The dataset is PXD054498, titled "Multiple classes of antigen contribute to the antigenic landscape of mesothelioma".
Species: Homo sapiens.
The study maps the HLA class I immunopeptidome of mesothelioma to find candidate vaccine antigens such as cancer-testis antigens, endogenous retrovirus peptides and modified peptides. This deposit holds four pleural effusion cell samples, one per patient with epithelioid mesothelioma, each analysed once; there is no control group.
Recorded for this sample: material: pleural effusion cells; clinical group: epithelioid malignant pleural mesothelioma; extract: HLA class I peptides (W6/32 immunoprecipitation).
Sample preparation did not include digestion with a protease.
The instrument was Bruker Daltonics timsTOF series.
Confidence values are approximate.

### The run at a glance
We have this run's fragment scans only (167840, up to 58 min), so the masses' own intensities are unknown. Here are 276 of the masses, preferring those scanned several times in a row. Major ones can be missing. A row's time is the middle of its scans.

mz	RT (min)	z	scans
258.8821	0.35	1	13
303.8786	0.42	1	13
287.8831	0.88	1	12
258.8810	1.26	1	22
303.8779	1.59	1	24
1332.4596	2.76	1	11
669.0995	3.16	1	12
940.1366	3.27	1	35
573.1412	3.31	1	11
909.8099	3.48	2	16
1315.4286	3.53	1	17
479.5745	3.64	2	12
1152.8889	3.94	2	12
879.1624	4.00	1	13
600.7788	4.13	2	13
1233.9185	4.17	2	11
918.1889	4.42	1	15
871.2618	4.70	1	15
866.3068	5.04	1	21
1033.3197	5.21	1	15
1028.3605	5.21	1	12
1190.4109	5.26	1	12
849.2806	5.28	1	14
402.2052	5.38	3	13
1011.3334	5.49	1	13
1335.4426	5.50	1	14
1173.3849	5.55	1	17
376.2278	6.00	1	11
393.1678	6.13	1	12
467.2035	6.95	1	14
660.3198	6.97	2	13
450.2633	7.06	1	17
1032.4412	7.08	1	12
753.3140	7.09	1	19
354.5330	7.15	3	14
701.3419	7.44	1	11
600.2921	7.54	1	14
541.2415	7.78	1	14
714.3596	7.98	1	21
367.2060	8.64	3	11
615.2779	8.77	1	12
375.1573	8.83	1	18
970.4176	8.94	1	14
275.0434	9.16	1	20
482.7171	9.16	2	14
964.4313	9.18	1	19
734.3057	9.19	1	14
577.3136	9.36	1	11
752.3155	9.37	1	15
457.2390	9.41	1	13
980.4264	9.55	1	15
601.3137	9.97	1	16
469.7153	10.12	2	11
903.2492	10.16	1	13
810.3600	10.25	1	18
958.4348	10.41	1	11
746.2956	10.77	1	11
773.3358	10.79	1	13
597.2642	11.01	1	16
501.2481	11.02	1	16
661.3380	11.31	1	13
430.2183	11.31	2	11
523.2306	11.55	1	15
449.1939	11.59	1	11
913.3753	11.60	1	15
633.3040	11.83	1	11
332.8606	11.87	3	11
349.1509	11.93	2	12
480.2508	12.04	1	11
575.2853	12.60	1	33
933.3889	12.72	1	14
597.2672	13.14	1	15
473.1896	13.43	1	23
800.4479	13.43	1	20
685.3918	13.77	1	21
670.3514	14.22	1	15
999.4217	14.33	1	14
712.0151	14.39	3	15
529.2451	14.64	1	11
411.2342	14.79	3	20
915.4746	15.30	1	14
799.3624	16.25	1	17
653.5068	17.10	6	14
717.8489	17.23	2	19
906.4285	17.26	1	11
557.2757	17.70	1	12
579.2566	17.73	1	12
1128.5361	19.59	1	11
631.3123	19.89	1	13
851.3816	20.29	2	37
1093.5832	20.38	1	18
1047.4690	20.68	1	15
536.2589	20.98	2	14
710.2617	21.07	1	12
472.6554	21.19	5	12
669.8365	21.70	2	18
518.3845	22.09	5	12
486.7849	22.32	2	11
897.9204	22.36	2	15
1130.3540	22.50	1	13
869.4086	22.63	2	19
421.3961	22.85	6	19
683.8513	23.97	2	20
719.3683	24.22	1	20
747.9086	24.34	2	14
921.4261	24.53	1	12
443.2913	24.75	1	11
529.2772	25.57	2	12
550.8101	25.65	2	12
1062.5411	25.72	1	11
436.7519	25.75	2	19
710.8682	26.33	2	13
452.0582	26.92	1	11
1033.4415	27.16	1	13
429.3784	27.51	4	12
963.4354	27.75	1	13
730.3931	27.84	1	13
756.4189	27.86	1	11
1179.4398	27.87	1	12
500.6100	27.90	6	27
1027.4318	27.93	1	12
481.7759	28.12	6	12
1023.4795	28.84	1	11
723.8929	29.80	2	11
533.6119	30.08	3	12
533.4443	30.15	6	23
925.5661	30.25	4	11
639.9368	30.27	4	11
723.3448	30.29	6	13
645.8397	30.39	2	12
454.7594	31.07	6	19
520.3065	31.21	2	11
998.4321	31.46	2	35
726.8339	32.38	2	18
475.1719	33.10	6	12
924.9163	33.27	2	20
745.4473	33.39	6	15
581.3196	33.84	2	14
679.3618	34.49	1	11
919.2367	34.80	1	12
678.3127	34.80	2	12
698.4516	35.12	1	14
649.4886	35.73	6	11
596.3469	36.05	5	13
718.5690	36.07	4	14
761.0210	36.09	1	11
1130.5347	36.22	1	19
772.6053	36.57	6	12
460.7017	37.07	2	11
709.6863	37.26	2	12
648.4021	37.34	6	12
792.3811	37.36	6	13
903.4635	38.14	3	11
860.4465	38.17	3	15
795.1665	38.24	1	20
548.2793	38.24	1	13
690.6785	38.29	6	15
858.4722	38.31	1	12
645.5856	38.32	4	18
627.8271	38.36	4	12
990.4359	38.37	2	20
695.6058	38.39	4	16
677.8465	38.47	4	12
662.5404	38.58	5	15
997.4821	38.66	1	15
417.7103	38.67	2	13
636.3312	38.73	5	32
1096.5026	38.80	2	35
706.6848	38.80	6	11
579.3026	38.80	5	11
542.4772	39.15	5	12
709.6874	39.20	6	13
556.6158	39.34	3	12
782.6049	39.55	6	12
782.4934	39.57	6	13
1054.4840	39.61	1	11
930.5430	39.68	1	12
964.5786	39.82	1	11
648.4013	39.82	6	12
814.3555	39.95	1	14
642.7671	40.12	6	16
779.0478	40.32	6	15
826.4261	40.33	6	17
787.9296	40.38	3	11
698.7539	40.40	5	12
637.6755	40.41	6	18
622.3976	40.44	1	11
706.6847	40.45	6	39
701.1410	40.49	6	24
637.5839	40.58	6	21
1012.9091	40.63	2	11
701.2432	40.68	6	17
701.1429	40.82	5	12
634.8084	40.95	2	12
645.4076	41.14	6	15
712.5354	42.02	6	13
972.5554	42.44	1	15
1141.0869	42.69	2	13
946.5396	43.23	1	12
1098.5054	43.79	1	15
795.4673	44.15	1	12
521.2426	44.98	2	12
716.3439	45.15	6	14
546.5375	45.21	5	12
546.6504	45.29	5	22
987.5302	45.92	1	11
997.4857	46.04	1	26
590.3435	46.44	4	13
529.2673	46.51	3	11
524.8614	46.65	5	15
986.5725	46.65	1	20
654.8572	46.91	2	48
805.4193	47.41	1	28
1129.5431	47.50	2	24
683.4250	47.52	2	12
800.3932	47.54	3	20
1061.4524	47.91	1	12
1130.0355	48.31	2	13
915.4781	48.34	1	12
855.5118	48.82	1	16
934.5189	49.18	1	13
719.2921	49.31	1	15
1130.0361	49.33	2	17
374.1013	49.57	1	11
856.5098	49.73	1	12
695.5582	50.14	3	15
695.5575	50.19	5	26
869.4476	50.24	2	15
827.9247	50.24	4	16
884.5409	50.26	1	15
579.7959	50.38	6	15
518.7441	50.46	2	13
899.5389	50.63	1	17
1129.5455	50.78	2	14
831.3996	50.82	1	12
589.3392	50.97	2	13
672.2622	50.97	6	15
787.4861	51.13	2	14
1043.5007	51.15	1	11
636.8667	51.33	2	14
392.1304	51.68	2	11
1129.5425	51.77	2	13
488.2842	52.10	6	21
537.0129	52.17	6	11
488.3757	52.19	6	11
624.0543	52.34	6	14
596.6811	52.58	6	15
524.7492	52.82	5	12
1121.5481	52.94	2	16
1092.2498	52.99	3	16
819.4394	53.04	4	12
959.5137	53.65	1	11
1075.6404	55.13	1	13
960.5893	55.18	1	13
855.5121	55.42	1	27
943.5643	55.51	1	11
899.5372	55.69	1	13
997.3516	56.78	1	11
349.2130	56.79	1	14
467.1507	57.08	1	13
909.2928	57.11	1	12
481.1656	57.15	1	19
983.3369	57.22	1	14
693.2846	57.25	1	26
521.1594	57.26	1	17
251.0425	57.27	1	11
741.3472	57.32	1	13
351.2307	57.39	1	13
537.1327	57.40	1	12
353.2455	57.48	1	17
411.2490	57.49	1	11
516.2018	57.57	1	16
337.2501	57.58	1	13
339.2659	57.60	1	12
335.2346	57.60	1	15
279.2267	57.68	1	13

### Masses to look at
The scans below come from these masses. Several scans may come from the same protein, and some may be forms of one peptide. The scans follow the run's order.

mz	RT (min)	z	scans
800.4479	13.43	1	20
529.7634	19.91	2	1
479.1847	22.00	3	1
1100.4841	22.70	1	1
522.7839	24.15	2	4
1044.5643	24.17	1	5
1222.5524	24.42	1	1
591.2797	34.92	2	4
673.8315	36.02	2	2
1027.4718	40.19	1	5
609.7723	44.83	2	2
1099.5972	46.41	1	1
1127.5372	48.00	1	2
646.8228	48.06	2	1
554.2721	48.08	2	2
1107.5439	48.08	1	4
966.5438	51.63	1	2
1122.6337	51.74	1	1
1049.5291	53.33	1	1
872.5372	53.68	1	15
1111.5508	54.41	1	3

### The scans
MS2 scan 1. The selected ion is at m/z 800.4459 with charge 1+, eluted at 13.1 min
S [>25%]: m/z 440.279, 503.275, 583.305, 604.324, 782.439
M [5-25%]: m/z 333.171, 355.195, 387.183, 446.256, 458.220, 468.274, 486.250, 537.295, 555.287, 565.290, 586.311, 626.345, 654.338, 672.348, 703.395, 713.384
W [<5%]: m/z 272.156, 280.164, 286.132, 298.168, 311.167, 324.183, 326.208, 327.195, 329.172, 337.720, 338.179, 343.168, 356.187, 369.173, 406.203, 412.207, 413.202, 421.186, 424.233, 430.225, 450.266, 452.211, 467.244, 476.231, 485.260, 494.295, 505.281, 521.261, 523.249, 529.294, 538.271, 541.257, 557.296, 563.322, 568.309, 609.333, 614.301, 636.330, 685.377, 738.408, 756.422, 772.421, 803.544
Top hit: PVTSTPAK - fairly confident
From: Zinc transporter 6 (SLC30A6, Q6NXT4)
Matched peaks: {"internal STP": 286.13, "b3": 298.17, "internal TSTP": 387.18, "y5-H2O": 485.26, "b5": 486.25, "y5": 503.28, "b6-H2O": 565.29, "b6": 583.31, "y6-H2O": 586.31, "y6": 604.32, "a7": 626.35, "b7-H2O": 636.33, "b7": 654.34, "y7-H2O": 685.38, "y7": 703.40, "precursor-H2O": 782.44}

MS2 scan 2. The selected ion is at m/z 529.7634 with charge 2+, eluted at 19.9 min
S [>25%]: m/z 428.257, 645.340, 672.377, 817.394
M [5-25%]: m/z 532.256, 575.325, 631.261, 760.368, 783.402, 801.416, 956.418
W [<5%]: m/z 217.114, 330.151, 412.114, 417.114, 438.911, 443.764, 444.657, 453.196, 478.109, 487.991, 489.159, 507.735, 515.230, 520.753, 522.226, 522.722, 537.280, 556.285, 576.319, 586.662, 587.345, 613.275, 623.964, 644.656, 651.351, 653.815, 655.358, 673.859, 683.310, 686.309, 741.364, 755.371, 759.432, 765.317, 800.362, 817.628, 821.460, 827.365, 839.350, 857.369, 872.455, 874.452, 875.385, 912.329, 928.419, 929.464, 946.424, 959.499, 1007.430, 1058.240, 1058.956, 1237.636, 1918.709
Top hit: EGAEPFPVGR - confident
From: Polyhomeotic-like protein 2 (PHC2, Q8IXK0)
Matched peaks: {"y4": 428.26, "precursor-H2O++": 520.75, "y5": 575.33, "y5 M+1": 576.32, "b6": 631.26, "y6-NH3": 655.36, "y6": 672.38, "y7-H2O": 783.40, "y7": 801.42, "y8": 872.46, "y9": 929.46}

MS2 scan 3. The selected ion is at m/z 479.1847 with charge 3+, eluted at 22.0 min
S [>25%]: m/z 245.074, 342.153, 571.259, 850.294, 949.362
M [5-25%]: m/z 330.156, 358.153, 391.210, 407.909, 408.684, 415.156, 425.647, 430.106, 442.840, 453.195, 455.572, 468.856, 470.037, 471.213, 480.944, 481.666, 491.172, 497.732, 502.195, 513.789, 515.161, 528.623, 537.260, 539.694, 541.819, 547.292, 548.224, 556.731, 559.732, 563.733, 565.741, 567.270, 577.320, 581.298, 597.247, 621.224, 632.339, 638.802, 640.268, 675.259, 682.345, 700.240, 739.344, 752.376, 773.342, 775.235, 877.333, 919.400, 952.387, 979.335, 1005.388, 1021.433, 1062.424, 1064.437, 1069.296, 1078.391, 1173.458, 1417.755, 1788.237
Top hit: unknown

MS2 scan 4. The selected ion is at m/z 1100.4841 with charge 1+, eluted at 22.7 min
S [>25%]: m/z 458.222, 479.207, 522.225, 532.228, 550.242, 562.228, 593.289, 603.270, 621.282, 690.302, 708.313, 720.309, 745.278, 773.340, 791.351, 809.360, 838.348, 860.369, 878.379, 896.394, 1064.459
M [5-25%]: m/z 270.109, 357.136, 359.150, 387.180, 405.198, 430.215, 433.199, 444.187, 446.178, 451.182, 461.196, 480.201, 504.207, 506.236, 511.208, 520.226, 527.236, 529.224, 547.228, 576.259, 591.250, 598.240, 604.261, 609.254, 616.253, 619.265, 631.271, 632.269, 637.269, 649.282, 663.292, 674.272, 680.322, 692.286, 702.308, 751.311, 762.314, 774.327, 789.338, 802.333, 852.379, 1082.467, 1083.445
Top hit: YVSEAASTSW - confident
From: Zinc transporter 6 (SLC30A6, Q6NXT4)
Matched peaks: {"internal SEAA": 359.15, "internal VSEA": 387.18, "b4": 479.21, "y4": 480.20, "b5-H2O": 532.23, "b5": 550.24, "a6": 593.29, "b6-H2O": 603.27, "y6-H2O": 604.26, "b6": 621.28, "a7": 680.32, "b7-H2O": 690.30, "b7": 708.31, "y7": 751.31, "b8-H2O": 791.35, "b8": 809.36, "y8": 838.35, "b9-H2O": 878.38, "b9": 896.39, "precursor-H2O": 1082.47, "precursor-NH3": 1083.45}

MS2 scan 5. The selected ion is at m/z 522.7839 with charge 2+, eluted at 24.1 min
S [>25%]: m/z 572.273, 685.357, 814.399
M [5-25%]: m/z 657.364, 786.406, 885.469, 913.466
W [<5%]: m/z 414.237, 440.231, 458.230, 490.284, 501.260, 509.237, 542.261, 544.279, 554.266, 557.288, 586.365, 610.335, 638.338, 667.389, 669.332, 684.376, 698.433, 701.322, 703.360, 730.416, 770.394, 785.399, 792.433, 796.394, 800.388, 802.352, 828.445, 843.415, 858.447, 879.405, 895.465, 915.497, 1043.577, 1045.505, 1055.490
Top hit: ERATNIEVL - confident
From: Cold shock domain-containing protein E1 (CSDE1, O75534)
Matched peaks: {"b4": 458.23, "a5": 544.28, "b5-H2O": 554.27, "b5": 572.27, "a6": 657.36, "b6": 685.36, "a7": 786.41, "b7-H2O": 796.39, "b7": 814.40, "a8": 885.47, "b8": 913.47}

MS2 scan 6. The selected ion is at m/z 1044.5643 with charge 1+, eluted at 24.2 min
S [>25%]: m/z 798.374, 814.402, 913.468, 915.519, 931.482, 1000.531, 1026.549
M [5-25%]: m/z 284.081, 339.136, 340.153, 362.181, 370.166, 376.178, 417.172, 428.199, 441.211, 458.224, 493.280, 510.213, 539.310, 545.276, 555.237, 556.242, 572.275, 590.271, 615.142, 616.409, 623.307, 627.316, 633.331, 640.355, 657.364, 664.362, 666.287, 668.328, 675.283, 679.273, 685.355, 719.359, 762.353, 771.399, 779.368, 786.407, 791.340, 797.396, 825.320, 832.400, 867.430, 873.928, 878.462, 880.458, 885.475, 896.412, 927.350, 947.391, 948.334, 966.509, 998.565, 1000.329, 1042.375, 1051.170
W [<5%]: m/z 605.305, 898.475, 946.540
The same neutral mass as scan 5, at another charge and at about the same time. The peaks in common include scan 5's b5, b6, b7 and b8.
Top hit: ERATNIEVL - confident
From: Cold shock domain-containing protein E1 (CSDE1, O75534)
Matched peaks: {"b4-NH3": 441.21, "internal TNIE": 458.22, "b5": 572.28, "a6": 657.36, "b6-NH3": 668.33, "b6": 685.36, "a7": 786.41, "b7": 814.40, "a8": 885.48, "b8": 913.47, "y8": 915.52, "precursor-H2O": 1026.55}

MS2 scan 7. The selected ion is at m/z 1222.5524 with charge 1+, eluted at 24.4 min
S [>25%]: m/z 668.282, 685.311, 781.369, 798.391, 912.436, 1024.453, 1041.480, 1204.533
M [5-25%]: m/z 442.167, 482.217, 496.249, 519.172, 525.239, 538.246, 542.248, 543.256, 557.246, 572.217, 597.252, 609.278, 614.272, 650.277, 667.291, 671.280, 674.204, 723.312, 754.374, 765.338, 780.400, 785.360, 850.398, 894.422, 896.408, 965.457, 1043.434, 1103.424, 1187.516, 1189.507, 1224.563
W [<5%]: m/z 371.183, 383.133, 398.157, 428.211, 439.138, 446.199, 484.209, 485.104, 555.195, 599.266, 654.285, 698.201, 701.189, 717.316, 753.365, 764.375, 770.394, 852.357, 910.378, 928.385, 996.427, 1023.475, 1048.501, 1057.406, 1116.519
Top hit: QEIENAINEY - confident
From: FERM domain-containing protein 4B (FRMD4B, Q9Y2L6)
Matched peaks: {"b3": 371.18, "internal IENA": 428.21, "y4": 538.25, "b5-NH3": 597.25, "y5": 609.28, "b5": 614.27, "b6-H2O": 667.29, "b6-NH3": 668.28, "b6": 685.31, "y6": 723.31, "a7": 770.39, "b7-H2O": 780.40, "b7-NH3": 781.37, "b7": 798.39, "y7": 852.36, "b8-H2O": 894.42, "b8": 912.44, "y8": 965.46, "b9-H2O": 1023.48, "b9-NH3": 1024.45, "b9": 1041.48, "precursor-H2O": 1204.53}

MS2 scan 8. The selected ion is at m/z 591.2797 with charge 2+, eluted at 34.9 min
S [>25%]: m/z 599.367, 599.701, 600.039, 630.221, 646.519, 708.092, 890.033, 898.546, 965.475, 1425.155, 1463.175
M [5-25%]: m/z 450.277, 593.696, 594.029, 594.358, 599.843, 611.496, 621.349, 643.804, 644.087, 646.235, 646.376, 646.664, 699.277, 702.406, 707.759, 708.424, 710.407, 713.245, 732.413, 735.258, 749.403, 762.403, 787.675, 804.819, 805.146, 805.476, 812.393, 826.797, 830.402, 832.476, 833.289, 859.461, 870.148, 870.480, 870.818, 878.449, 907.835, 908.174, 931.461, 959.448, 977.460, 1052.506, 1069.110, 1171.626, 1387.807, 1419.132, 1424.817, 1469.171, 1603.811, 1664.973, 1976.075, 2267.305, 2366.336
Top hit: ESSEQRLFW - fairly confident
From: FERM domain-containing protein 4B (FRMD4B, Q9Y2L6)
Matched peaks: {"y4": 621.35, "y5": 749.40, "y6": 878.45, "b8-H2O": 959.45, "y7": 965.48, "b8": 977.46, "y8": 1052.51}

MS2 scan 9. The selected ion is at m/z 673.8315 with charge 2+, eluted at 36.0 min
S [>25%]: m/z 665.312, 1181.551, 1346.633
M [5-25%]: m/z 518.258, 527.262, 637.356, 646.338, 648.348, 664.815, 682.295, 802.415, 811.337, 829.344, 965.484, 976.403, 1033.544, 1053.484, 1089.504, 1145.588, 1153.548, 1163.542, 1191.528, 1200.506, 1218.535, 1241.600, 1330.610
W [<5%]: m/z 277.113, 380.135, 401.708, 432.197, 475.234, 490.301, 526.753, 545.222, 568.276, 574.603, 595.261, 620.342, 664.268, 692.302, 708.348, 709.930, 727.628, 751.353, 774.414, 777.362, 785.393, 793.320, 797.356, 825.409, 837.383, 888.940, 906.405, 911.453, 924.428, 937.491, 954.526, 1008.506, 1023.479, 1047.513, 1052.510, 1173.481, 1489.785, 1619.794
Top hit: KEIFFHYSEF - fairly confident
From: Cold shock domain-containing protein E1 (CSDE1, O75534)
Matched peaks: {"y2-H2O": 277.11, "b6++": 401.71, "internal FFH": 432.20, "b8-NH3++": 518.26, "b8++": 526.75, "y4": 545.22, "internal FFHY": 595.26, "b5-NH3": 648.35, "y5-H2O": 664.27, "precursor-H2O++": 664.82, "precursor-NH3++": 665.31, "y5": 682.30, "a6": 774.41, "b6-NH3": 785.39, "b6": 802.42, "y6-H2O": 811.34, "y6": 829.34, "a7": 937.49, "b7": 965.48, "y7": 976.40, "b8": 1052.51, "y8": 1089.50, "a9": 1153.55, "b9-H2O": 1163.54, "b9": 1181.55, "y9-H2O": 1200.51, "y9": 1218.54, "precursor": 1346.63}

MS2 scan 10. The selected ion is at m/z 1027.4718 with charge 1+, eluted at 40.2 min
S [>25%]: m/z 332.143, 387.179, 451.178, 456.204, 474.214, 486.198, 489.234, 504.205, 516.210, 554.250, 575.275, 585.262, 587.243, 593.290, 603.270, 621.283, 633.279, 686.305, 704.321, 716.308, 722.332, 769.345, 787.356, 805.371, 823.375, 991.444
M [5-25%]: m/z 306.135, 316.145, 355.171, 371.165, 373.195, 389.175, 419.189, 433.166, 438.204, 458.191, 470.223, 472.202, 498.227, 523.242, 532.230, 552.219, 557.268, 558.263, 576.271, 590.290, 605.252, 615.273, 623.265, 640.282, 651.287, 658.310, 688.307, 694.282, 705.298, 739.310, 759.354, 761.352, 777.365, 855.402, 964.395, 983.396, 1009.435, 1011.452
Top hit: ATVDSFTTW - confident
From: Piezo-type mechanosensitive ion channel component 2 (PIEZO2, Q9H5I5)
Matched peaks: {"y2": 306.14, "internal TVD": 316.15, "b4": 387.18, "y3-H2O": 389.18, "internal DSFT": 451.18, "b5-H2O": 456.20, "b5": 474.21, "y4": 554.25, "a6": 593.29, "b6-H2O": 603.27, "b6": 621.28, "y5-H2O": 623.27, "b7-H2O": 704.32, "b7": 722.33, "b8-H2O": 805.37, "b8": 823.38, "y7": 855.40, "precursor-H2O": 1009.44}

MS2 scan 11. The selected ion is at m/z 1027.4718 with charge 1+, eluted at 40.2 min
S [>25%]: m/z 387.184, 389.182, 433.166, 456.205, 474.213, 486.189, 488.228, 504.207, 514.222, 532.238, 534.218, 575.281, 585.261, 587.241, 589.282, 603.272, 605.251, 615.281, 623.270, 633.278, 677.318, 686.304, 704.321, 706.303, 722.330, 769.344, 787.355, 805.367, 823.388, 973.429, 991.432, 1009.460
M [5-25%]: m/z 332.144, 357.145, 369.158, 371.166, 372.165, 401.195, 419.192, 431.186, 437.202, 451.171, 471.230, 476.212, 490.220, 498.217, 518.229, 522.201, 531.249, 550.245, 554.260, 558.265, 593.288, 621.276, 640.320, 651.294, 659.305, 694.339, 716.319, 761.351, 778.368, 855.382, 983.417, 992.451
Same precursor as scan 10 and at about the same time. Recurring here: that scan's b4, b5, b6, b7, b8, y4 and y7.
Top hit: ATVDSFTTW - confident
From: Piezo-type mechanosensitive ion channel component 2 (PIEZO2, Q9H5I5)
Matched peaks: {"b4": 387.18, "y3-H2O": 389.18, "internal SFTT": 437.20, "b5-H2O": 456.21, "b5": 474.21, "y4": 554.26, "a6": 593.29, "b6-H2O": 603.27, "b6": 621.28, "y5-H2O": 623.27, "a7": 694.34, "b7-H2O": 704.32, "b7": 722.33, "b8-H2O": 805.37, "b8": 823.39, "y7": 855.38, "precursor-H2O": 1009.46}

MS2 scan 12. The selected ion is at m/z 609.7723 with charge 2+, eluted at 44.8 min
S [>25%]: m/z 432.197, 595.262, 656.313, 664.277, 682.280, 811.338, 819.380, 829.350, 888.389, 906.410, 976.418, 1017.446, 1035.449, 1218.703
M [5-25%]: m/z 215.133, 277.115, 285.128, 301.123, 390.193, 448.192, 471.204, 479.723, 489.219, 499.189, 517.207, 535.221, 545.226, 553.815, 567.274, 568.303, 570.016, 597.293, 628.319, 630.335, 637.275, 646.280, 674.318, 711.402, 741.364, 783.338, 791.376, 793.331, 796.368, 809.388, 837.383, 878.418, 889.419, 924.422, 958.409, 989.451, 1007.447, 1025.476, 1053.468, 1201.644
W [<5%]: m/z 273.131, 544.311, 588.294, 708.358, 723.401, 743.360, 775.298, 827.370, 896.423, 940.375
Against scan 9, this peptide measures about 128.12 Da lighter. The peaks in common include scan 9's y4, y5, y6 and y7. Moved by the same mass: that scan's b7 to 837.38 (b6 here).
Top hit: EIFFHYSEF - confident
From: Cold shock domain-containing protein E1 (CSDE1, O75534)
Matched peaks: {"a2": 215.13, "internal HY-CO": 273.13, "y2-H2O": 277.12, "internal HY": 301.12, "b3": 390.19, "internal FFH": 432.20, "internal FHY": 448.19, "internal HYSE": 517.21, "internal FHYS": 535.22, "y4": 545.23, "internal FFHY": 595.26, "b5-H2O": 656.31, "y5-H2O": 664.28, "b5": 674.32, "y5": 682.28, "a6": 809.39, "y6-H2O": 811.34, "b6-H2O": 819.38, "y6": 829.35, "b6": 837.38, "a7": 896.42, "b7-H2O": 906.41, "b7": 924.42, "y7-H2O": 958.41, "y7": 976.42, "a8": 1025.48, "b8-H2O": 1035.45, "b8": 1053.47}

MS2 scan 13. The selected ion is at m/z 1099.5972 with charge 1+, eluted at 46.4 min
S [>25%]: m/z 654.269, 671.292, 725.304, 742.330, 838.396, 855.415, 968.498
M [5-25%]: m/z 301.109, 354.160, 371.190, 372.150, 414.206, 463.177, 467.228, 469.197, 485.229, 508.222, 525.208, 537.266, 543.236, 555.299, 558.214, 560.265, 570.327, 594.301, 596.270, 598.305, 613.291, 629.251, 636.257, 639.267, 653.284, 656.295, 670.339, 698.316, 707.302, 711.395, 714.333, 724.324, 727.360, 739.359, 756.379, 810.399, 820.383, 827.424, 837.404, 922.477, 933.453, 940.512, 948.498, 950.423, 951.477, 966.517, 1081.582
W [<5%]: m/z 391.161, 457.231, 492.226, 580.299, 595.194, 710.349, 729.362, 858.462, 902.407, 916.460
Top hit: QEIDGQALLL - confident
From: Polyhomeotic-like protein 2 (PHC2, Q8IXK0) (or a close relative)
Matched peaks: {"internal DGQ": 301.11, "b3": 371.19, "internal DGQA": 372.15, "b5": 543.24, "b6-H2O": 653.28, "b6-NH3": 654.27, "b6": 671.29, "y7-H2O": 711.40, "a7": 714.33, "b7-H2O": 724.32, "b7-NH3": 725.30, "b7": 742.33, "a8": 827.42, "b8-H2O": 837.40, "b8": 855.42, "a9": 940.51, "b9-NH3": 951.48, "b9": 968.50, "precursor-H2O": 1081.58}

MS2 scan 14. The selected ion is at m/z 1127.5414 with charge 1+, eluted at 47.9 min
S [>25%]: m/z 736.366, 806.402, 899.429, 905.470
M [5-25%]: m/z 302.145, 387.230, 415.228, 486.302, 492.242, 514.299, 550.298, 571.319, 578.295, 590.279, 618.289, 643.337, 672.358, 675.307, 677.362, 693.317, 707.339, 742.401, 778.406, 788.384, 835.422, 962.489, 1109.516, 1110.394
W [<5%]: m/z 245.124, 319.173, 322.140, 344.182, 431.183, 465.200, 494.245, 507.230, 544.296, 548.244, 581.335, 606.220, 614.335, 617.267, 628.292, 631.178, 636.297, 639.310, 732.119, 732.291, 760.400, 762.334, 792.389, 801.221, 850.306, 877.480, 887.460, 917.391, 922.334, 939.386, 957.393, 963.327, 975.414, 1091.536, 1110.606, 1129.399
Top hit: EVYPFGIVGM(+15.99) - confident
From: Cold shock domain-containing protein E1 (CSDE1, O75534)
Matched peaks: {"internal PF": 245.12, "internal PFG": 302.15, "y3": 322.14, "internal PFGI": 415.23, "y5": 492.24, "internal PFGIV": 514.30, "internal PFGIVG": 571.32, "b5-H2O": 618.29, "b5": 636.30, "y6": 639.31, "y7-CH4SO": 672.36, "b6-H2O": 675.31, "b6": 693.32, "y7": 736.37, "a7": 778.41, "b7-H2O": 788.38, "b7": 806.40, "y8-CH4SO": 835.42, "a8": 877.48, "b8-H2O": 887.46, "y8": 899.43, "b8": 905.47, "b9": 962.49, "precursor-H2O": 1109.52}

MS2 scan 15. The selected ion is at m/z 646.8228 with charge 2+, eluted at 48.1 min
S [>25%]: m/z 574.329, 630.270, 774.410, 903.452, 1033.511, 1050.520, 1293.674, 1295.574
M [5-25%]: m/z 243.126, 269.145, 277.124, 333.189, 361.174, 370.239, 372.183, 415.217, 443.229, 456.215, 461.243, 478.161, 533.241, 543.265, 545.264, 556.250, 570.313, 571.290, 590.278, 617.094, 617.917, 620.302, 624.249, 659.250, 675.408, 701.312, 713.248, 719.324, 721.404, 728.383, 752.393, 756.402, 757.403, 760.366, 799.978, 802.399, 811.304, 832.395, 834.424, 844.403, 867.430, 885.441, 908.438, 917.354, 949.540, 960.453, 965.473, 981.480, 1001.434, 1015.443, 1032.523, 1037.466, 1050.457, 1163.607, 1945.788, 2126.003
Top hit: ELFEEALQKW - confident
From: Mitoguardin 2 (MIGA2, Q7L4E1)
Matched peaks: {"b2": 243.13, "y2": 333.19, "internal LQK": 370.24, "b3-H2O": 372.18, "y7-H2O++": 443.23, "y3": 461.24, "y4": 574.33, "b5-H2O": 630.27, "b6-H2O": 701.31, "b6": 719.32, "y6-H2O": 756.40, "y6-NH3": 757.40, "y6": 774.41, "b7": 832.40, "y7-H2O": 885.44, "y7": 903.45, "b8": 960.45, "y8-H2O": 1032.52, "y8-NH3": 1033.51, "y8": 1050.52, "y9": 1163.61}

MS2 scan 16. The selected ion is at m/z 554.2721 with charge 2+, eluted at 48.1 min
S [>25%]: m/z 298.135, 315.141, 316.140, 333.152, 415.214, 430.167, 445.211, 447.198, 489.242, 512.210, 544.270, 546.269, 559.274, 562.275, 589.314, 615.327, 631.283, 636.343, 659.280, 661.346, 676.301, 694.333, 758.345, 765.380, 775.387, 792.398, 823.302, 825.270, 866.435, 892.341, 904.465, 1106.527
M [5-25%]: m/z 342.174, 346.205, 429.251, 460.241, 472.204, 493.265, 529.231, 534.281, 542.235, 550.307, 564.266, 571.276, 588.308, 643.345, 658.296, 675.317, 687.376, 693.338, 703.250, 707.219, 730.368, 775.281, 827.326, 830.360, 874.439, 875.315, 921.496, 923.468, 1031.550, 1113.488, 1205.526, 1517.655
Top hit: DTVVFVNQW - confident
From: Cytochrome P450 1B1 (CYP1B1, Q16678)
Matched peaks: {"b3-H2O": 298.14, "y2-H2O": 315.14, "b3": 316.14, "y2": 333.15, "internal VNQ": 342.17, "internal VVF": 346.21, "b4": 415.21, "y3-NH3": 430.17, "y3": 447.20, "internal FVNQ": 489.24, "y4-NH3": 529.23, "a5": 534.28, "b5-H2O": 544.27, "y4": 546.27, "b5": 562.28, "b6-H2O": 643.35, "b6": 661.35, "y5-NH3": 676.30, "y5": 693.34, "b7-NH3": 758.35, "b7": 775.39, "y6": 792.40, "y7-NH3": 874.44}

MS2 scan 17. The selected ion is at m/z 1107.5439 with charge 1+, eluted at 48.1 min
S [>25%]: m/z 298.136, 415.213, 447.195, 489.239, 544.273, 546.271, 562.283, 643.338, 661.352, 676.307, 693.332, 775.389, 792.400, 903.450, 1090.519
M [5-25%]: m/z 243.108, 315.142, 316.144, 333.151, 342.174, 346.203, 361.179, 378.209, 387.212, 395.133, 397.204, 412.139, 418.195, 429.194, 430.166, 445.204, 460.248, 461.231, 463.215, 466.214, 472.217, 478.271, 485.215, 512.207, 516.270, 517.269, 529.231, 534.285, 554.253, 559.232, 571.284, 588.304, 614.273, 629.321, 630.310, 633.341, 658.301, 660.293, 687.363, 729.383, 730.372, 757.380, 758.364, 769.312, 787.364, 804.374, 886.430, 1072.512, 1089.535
The same neutral mass as scan 16, in a different charge state and at about the same time. Recurring here: that scan's b5, b6, b7, y2, y3, y4, y5 and y6.
Top hit: DTVVFVNQW - confident
From: Cytochrome P450 1B1 (CYP1B1, Q16678)
Matched peaks: {"internal NQ": 243.11, "y2-H2O": 315.14, "b3": 316.14, "y2": 333.15, "internal VNQ": 342.17, "internal FVN": 361.18, "b4-H2O": 397.20, "b4": 415.21, "y3": 447.20, "internal VFVN": 460.25, "internal FVNQ": 489.24, "y4-NH3": 529.23, "a5": 534.29, "b5-H2O": 544.27, "y4": 546.27, "b5": 562.28, "b6-H2O": 643.34, "b6": 661.35, "y5-NH3": 676.31, "y5": 693.33, "b7-H2O": 757.38, "b7-NH3": 758.36, "b7": 775.39, "y6": 792.40, "b8-NH3": 886.43, "b8": 903.45, "precursor-H2O": 1089.54, "precursor-NH3": 1090.52}

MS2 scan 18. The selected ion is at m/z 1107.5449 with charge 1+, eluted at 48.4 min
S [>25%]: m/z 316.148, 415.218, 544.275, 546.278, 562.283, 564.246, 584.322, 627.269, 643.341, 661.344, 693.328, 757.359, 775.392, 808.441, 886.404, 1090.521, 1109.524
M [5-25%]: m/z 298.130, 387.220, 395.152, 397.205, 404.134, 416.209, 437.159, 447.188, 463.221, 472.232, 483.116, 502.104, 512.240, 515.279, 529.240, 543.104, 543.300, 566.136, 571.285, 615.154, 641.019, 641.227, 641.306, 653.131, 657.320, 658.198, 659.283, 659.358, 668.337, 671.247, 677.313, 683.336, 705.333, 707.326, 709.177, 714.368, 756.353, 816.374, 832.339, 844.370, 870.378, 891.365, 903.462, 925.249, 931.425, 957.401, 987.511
The same precursor as scan 17 and at about the same time. The peaks in common include that scan's b4, b5, b6, b7, b8, y3, y4 and y5.
Top hit: DTVVFVNQW - confident
From: Cytochrome P450 1B1 (CYP1B1, Q16678)
Matched peaks: {"b3": 316.15, "a4": 387.22, "b4-H2O": 397.21, "b4": 415.22, "y3": 447.19, "y4-NH3": 529.24, "b5-H2O": 544.28, "y4": 546.28, "b5": 562.28, "b6-H2O": 643.34, "b6": 661.34, "y5": 693.33, "b7-H2O": 757.36, "b7": 775.39, "b8-NH3": 886.40, "b8": 903.46, "precursor-NH3": 1090.52}

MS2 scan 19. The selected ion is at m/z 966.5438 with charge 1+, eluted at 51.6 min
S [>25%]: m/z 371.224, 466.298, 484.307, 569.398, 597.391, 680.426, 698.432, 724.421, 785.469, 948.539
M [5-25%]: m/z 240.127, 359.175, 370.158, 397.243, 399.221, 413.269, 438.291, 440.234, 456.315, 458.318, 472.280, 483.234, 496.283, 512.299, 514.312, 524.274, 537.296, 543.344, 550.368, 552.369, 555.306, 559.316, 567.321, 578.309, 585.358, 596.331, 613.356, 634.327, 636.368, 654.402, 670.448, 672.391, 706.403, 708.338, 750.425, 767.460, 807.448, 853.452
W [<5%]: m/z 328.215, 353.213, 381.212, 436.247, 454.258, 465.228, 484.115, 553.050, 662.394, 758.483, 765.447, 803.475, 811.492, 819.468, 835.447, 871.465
Top hit: IEKLLTSY - confident
From: Cold shock domain-containing protein E1 (CSDE1, O75534)
Matched peaks: {"internal LLT": 328.22, "y3": 370.16, "b3": 371.22, "a4": 456.32, "y4-H2O": 465.23, "b4-H2O": 466.30, "y4": 483.23, "b4": 484.31, "a5": 569.40, "y5-H2O": 578.31, "y5": 596.33, "b5": 597.39, "a6": 670.45, "b6-H2O": 680.43, "b6": 698.43, "y6-H2O": 706.40, "y6": 724.42, "b7-H2O": 767.46, "b7": 785.47, "y7-H2O": 835.45, "y7": 853.45, "precursor-H2O": 948.54}

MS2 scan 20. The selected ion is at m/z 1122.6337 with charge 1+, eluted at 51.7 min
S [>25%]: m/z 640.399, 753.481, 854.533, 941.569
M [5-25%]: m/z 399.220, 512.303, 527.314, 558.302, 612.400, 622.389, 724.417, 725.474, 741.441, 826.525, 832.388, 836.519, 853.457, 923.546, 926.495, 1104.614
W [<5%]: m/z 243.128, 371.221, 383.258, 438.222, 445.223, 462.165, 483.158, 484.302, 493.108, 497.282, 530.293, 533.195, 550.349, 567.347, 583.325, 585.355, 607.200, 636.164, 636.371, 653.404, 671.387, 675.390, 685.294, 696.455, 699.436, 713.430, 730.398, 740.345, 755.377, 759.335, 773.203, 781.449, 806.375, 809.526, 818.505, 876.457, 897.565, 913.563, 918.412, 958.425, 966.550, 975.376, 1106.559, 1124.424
Relative to scan 19, this peptide measures about 156.09 Da heavier. The peaks in common include that scan's y6 and y7. Moved by the same mass: that scan's b3 to 527.31 (b5 here), b4 to 640.40 (b6 here), b5 to 753.48 (b7 here), b6 to 854.53 (b8 here), b7 to 941.57 (b9 here).
Top hit: GVIEKLLTSY - confident
From: Cold shock domain-containing protein E1 (CSDE1, O75534)
Matched peaks: {"internal IE": 243.13, "a4": 371.22, "b4": 399.22, "internal IEKL": 484.30, "b5": 527.31, "a6": 612.40, "b6-H2O": 622.39, "b6": 640.40, "y6": 724.42, "b7": 753.48, "a8": 826.53, "b8-H2O": 836.52, "y7": 853.46, "b8": 854.53, "a9": 913.56, "b9-H2O": 923.55, "b9": 941.57, "y8": 966.55, "precursor-H2O": 1104.61}

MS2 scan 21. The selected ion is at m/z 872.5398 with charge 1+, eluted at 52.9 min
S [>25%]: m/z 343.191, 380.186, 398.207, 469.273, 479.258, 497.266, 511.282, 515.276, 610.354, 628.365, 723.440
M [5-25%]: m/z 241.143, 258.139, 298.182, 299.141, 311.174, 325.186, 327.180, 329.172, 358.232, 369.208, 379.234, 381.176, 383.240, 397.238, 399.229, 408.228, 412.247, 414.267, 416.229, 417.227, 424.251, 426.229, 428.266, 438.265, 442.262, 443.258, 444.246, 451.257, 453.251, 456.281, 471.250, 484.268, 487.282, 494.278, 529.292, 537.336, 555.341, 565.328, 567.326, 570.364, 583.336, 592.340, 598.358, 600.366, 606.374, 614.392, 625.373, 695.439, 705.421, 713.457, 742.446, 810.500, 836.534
Top hit: SVVGTALLL - fairly confident
From: NFAT activation molecule 1 (NFAM1, Q8NET5)
Matched peaks: {"b4-H2O": 325.19, "b4": 343.19, "b5-H2O": 426.23, "b5": 444.25, "a6": 487.28, "b6-H2O": 497.27, "b6": 515.28, "a7": 600.37, "b7-H2O": 610.35, "b7": 628.37, "b8-H2O": 723.44}

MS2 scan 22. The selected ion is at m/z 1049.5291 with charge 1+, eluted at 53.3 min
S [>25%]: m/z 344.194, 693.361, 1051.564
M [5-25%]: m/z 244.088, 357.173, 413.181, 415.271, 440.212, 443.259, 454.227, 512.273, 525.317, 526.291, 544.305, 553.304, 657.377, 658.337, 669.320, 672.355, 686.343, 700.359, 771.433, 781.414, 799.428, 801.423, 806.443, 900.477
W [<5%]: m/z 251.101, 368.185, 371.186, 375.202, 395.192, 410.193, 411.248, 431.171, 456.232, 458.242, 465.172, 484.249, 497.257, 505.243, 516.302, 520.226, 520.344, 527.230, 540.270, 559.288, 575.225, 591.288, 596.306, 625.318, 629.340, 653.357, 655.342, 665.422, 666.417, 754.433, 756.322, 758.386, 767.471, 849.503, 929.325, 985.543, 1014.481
Top hit: DQIPVFVTM - confident
From: Transmembrane glycoprotein NMB (GPNMB, Q14956)
Matched peaks: {"b2": 244.09, "y2": 251.10, "internal PVF": 344.19, "b3": 357.17, "internal PVFV": 443.26, "b4": 454.23, "internal PVFVT": 544.31, "b5": 553.30, "y5": 596.31, "y6": 693.36, "b6": 700.36, "a7": 771.43, "b7-H2O": 781.41, "b7": 799.43, "y7": 806.44, "b8": 900.48}

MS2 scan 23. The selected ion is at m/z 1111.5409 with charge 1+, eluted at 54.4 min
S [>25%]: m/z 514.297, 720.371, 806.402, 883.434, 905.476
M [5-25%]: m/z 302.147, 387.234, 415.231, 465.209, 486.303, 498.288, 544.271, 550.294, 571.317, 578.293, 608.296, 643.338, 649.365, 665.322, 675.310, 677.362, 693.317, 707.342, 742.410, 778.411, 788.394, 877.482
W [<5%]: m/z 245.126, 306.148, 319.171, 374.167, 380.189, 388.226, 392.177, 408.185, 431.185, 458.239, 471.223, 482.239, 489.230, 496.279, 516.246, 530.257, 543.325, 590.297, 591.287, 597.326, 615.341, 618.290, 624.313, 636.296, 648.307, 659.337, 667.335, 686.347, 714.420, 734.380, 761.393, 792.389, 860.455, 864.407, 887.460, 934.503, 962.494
Relative to scan 14, this peptide measures about 16.00 Da lighter. Shared peaks include scan 14's b5, b6, b7, b8 and b9. Shifted by that mass: scan 14's y3 to 306.15, y7 to 720.37, y8 to 883.43.
Top hit: EVYPFGIVGM - confident
From: Cold shock domain-containing protein E1 (CSDE1, O75534)
Matched peaks: {"internal PF": 245.13, "internal PFG": 302.15, "y3": 306.15, "b3": 392.18, "internal YPF": 408.19, "internal PFGI": 415.23, "internal YPFG": 465.21, "b4": 489.23, "internal PFGIV": 514.30, "internal PFGIVG": 571.32, "a5": 608.30, "b5-H2O": 618.29, "b5": 636.30, "a6": 665.32, "b6-H2O": 675.31, "b6": 693.32, "y7": 720.37, "a7": 778.41, "b7-H2O": 788.39, "b7": 806.40, "a8": 877.48, "y8": 883.43, "b8-H2O": 887.46, "b8": 905.48, "a9": 934.50, "b9": 962.49}

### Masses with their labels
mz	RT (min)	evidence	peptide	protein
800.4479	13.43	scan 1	PVTSTPAK	SLC30A6
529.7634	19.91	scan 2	EGAEPFPVGR	PHC2
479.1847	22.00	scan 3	unknown	-
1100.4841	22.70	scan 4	YVSEAASTSW	SLC30A6
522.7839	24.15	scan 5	ERATNIEVL	CSDE1
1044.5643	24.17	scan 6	ERATNIEVL	CSDE1
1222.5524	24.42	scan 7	QEIENAINEY	FRMD4B
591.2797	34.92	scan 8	ESSEQRLFW	FRMD4B
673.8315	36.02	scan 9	KEIFFHYSEF	CSDE1
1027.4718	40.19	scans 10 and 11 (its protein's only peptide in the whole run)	ATVDSFTTW	PIEZO2 (rests on one peptide)
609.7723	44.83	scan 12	EIFFHYSEF	CSDE1
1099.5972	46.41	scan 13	QEIDGQALLL	PHC2 (or a close relative)
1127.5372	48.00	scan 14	EVYPFGIVGM(+15.99)	CSDE1
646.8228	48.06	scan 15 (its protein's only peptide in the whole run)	ELFEEALQKW	MIGA2 (rests on one peptide)
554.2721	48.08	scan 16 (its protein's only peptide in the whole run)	DTVVFVNQW	CYP1B1 (rests on one peptide)
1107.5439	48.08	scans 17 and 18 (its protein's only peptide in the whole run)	DTVVFVNQW	CYP1B1 (rests on one peptide)
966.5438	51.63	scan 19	IEKLLTSY	CSDE1
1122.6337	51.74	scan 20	GVIEKLLTSY	CSDE1
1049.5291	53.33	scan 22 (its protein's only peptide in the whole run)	DQIPVFVTM	GPNMB (rests on one peptide)
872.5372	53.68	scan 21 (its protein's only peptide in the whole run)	SVVGTALLL	NFAM1 (rests on one peptide)
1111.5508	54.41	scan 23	EVYPFGIVGM	CSDE1

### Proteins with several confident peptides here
- Scans 1 and 4: 2 peptides of Zinc transporter 6 (SLC30A6, Q6NXT4). These scans cover residues 162-171 and 372-379 of its 461 residues.
- Scans 2 and 13: 2 peptides of Polyhomeotic-like protein 2 (PHC2, Q8IXK0). These scans cover residues 580-589 and 819-828 of its 858 residues. 1 of the peptides could also come from a close relative.
- Scans 5, 6, 9, 12, 14, 19, 20 and 23: 6 peptides of Cold shock domain-containing protein E1 (CSDE1, O75534). These scans cover residues 28-37, 207-216, 329-337 and 630-639 of its 798 residues.
- Scans 7 and 8: 2 peptides of FERM domain-containing protein 4B (FRMD4B, Q9Y2L6). These scans cover residues 546-555 and 1016-1024 of its 1034 residues.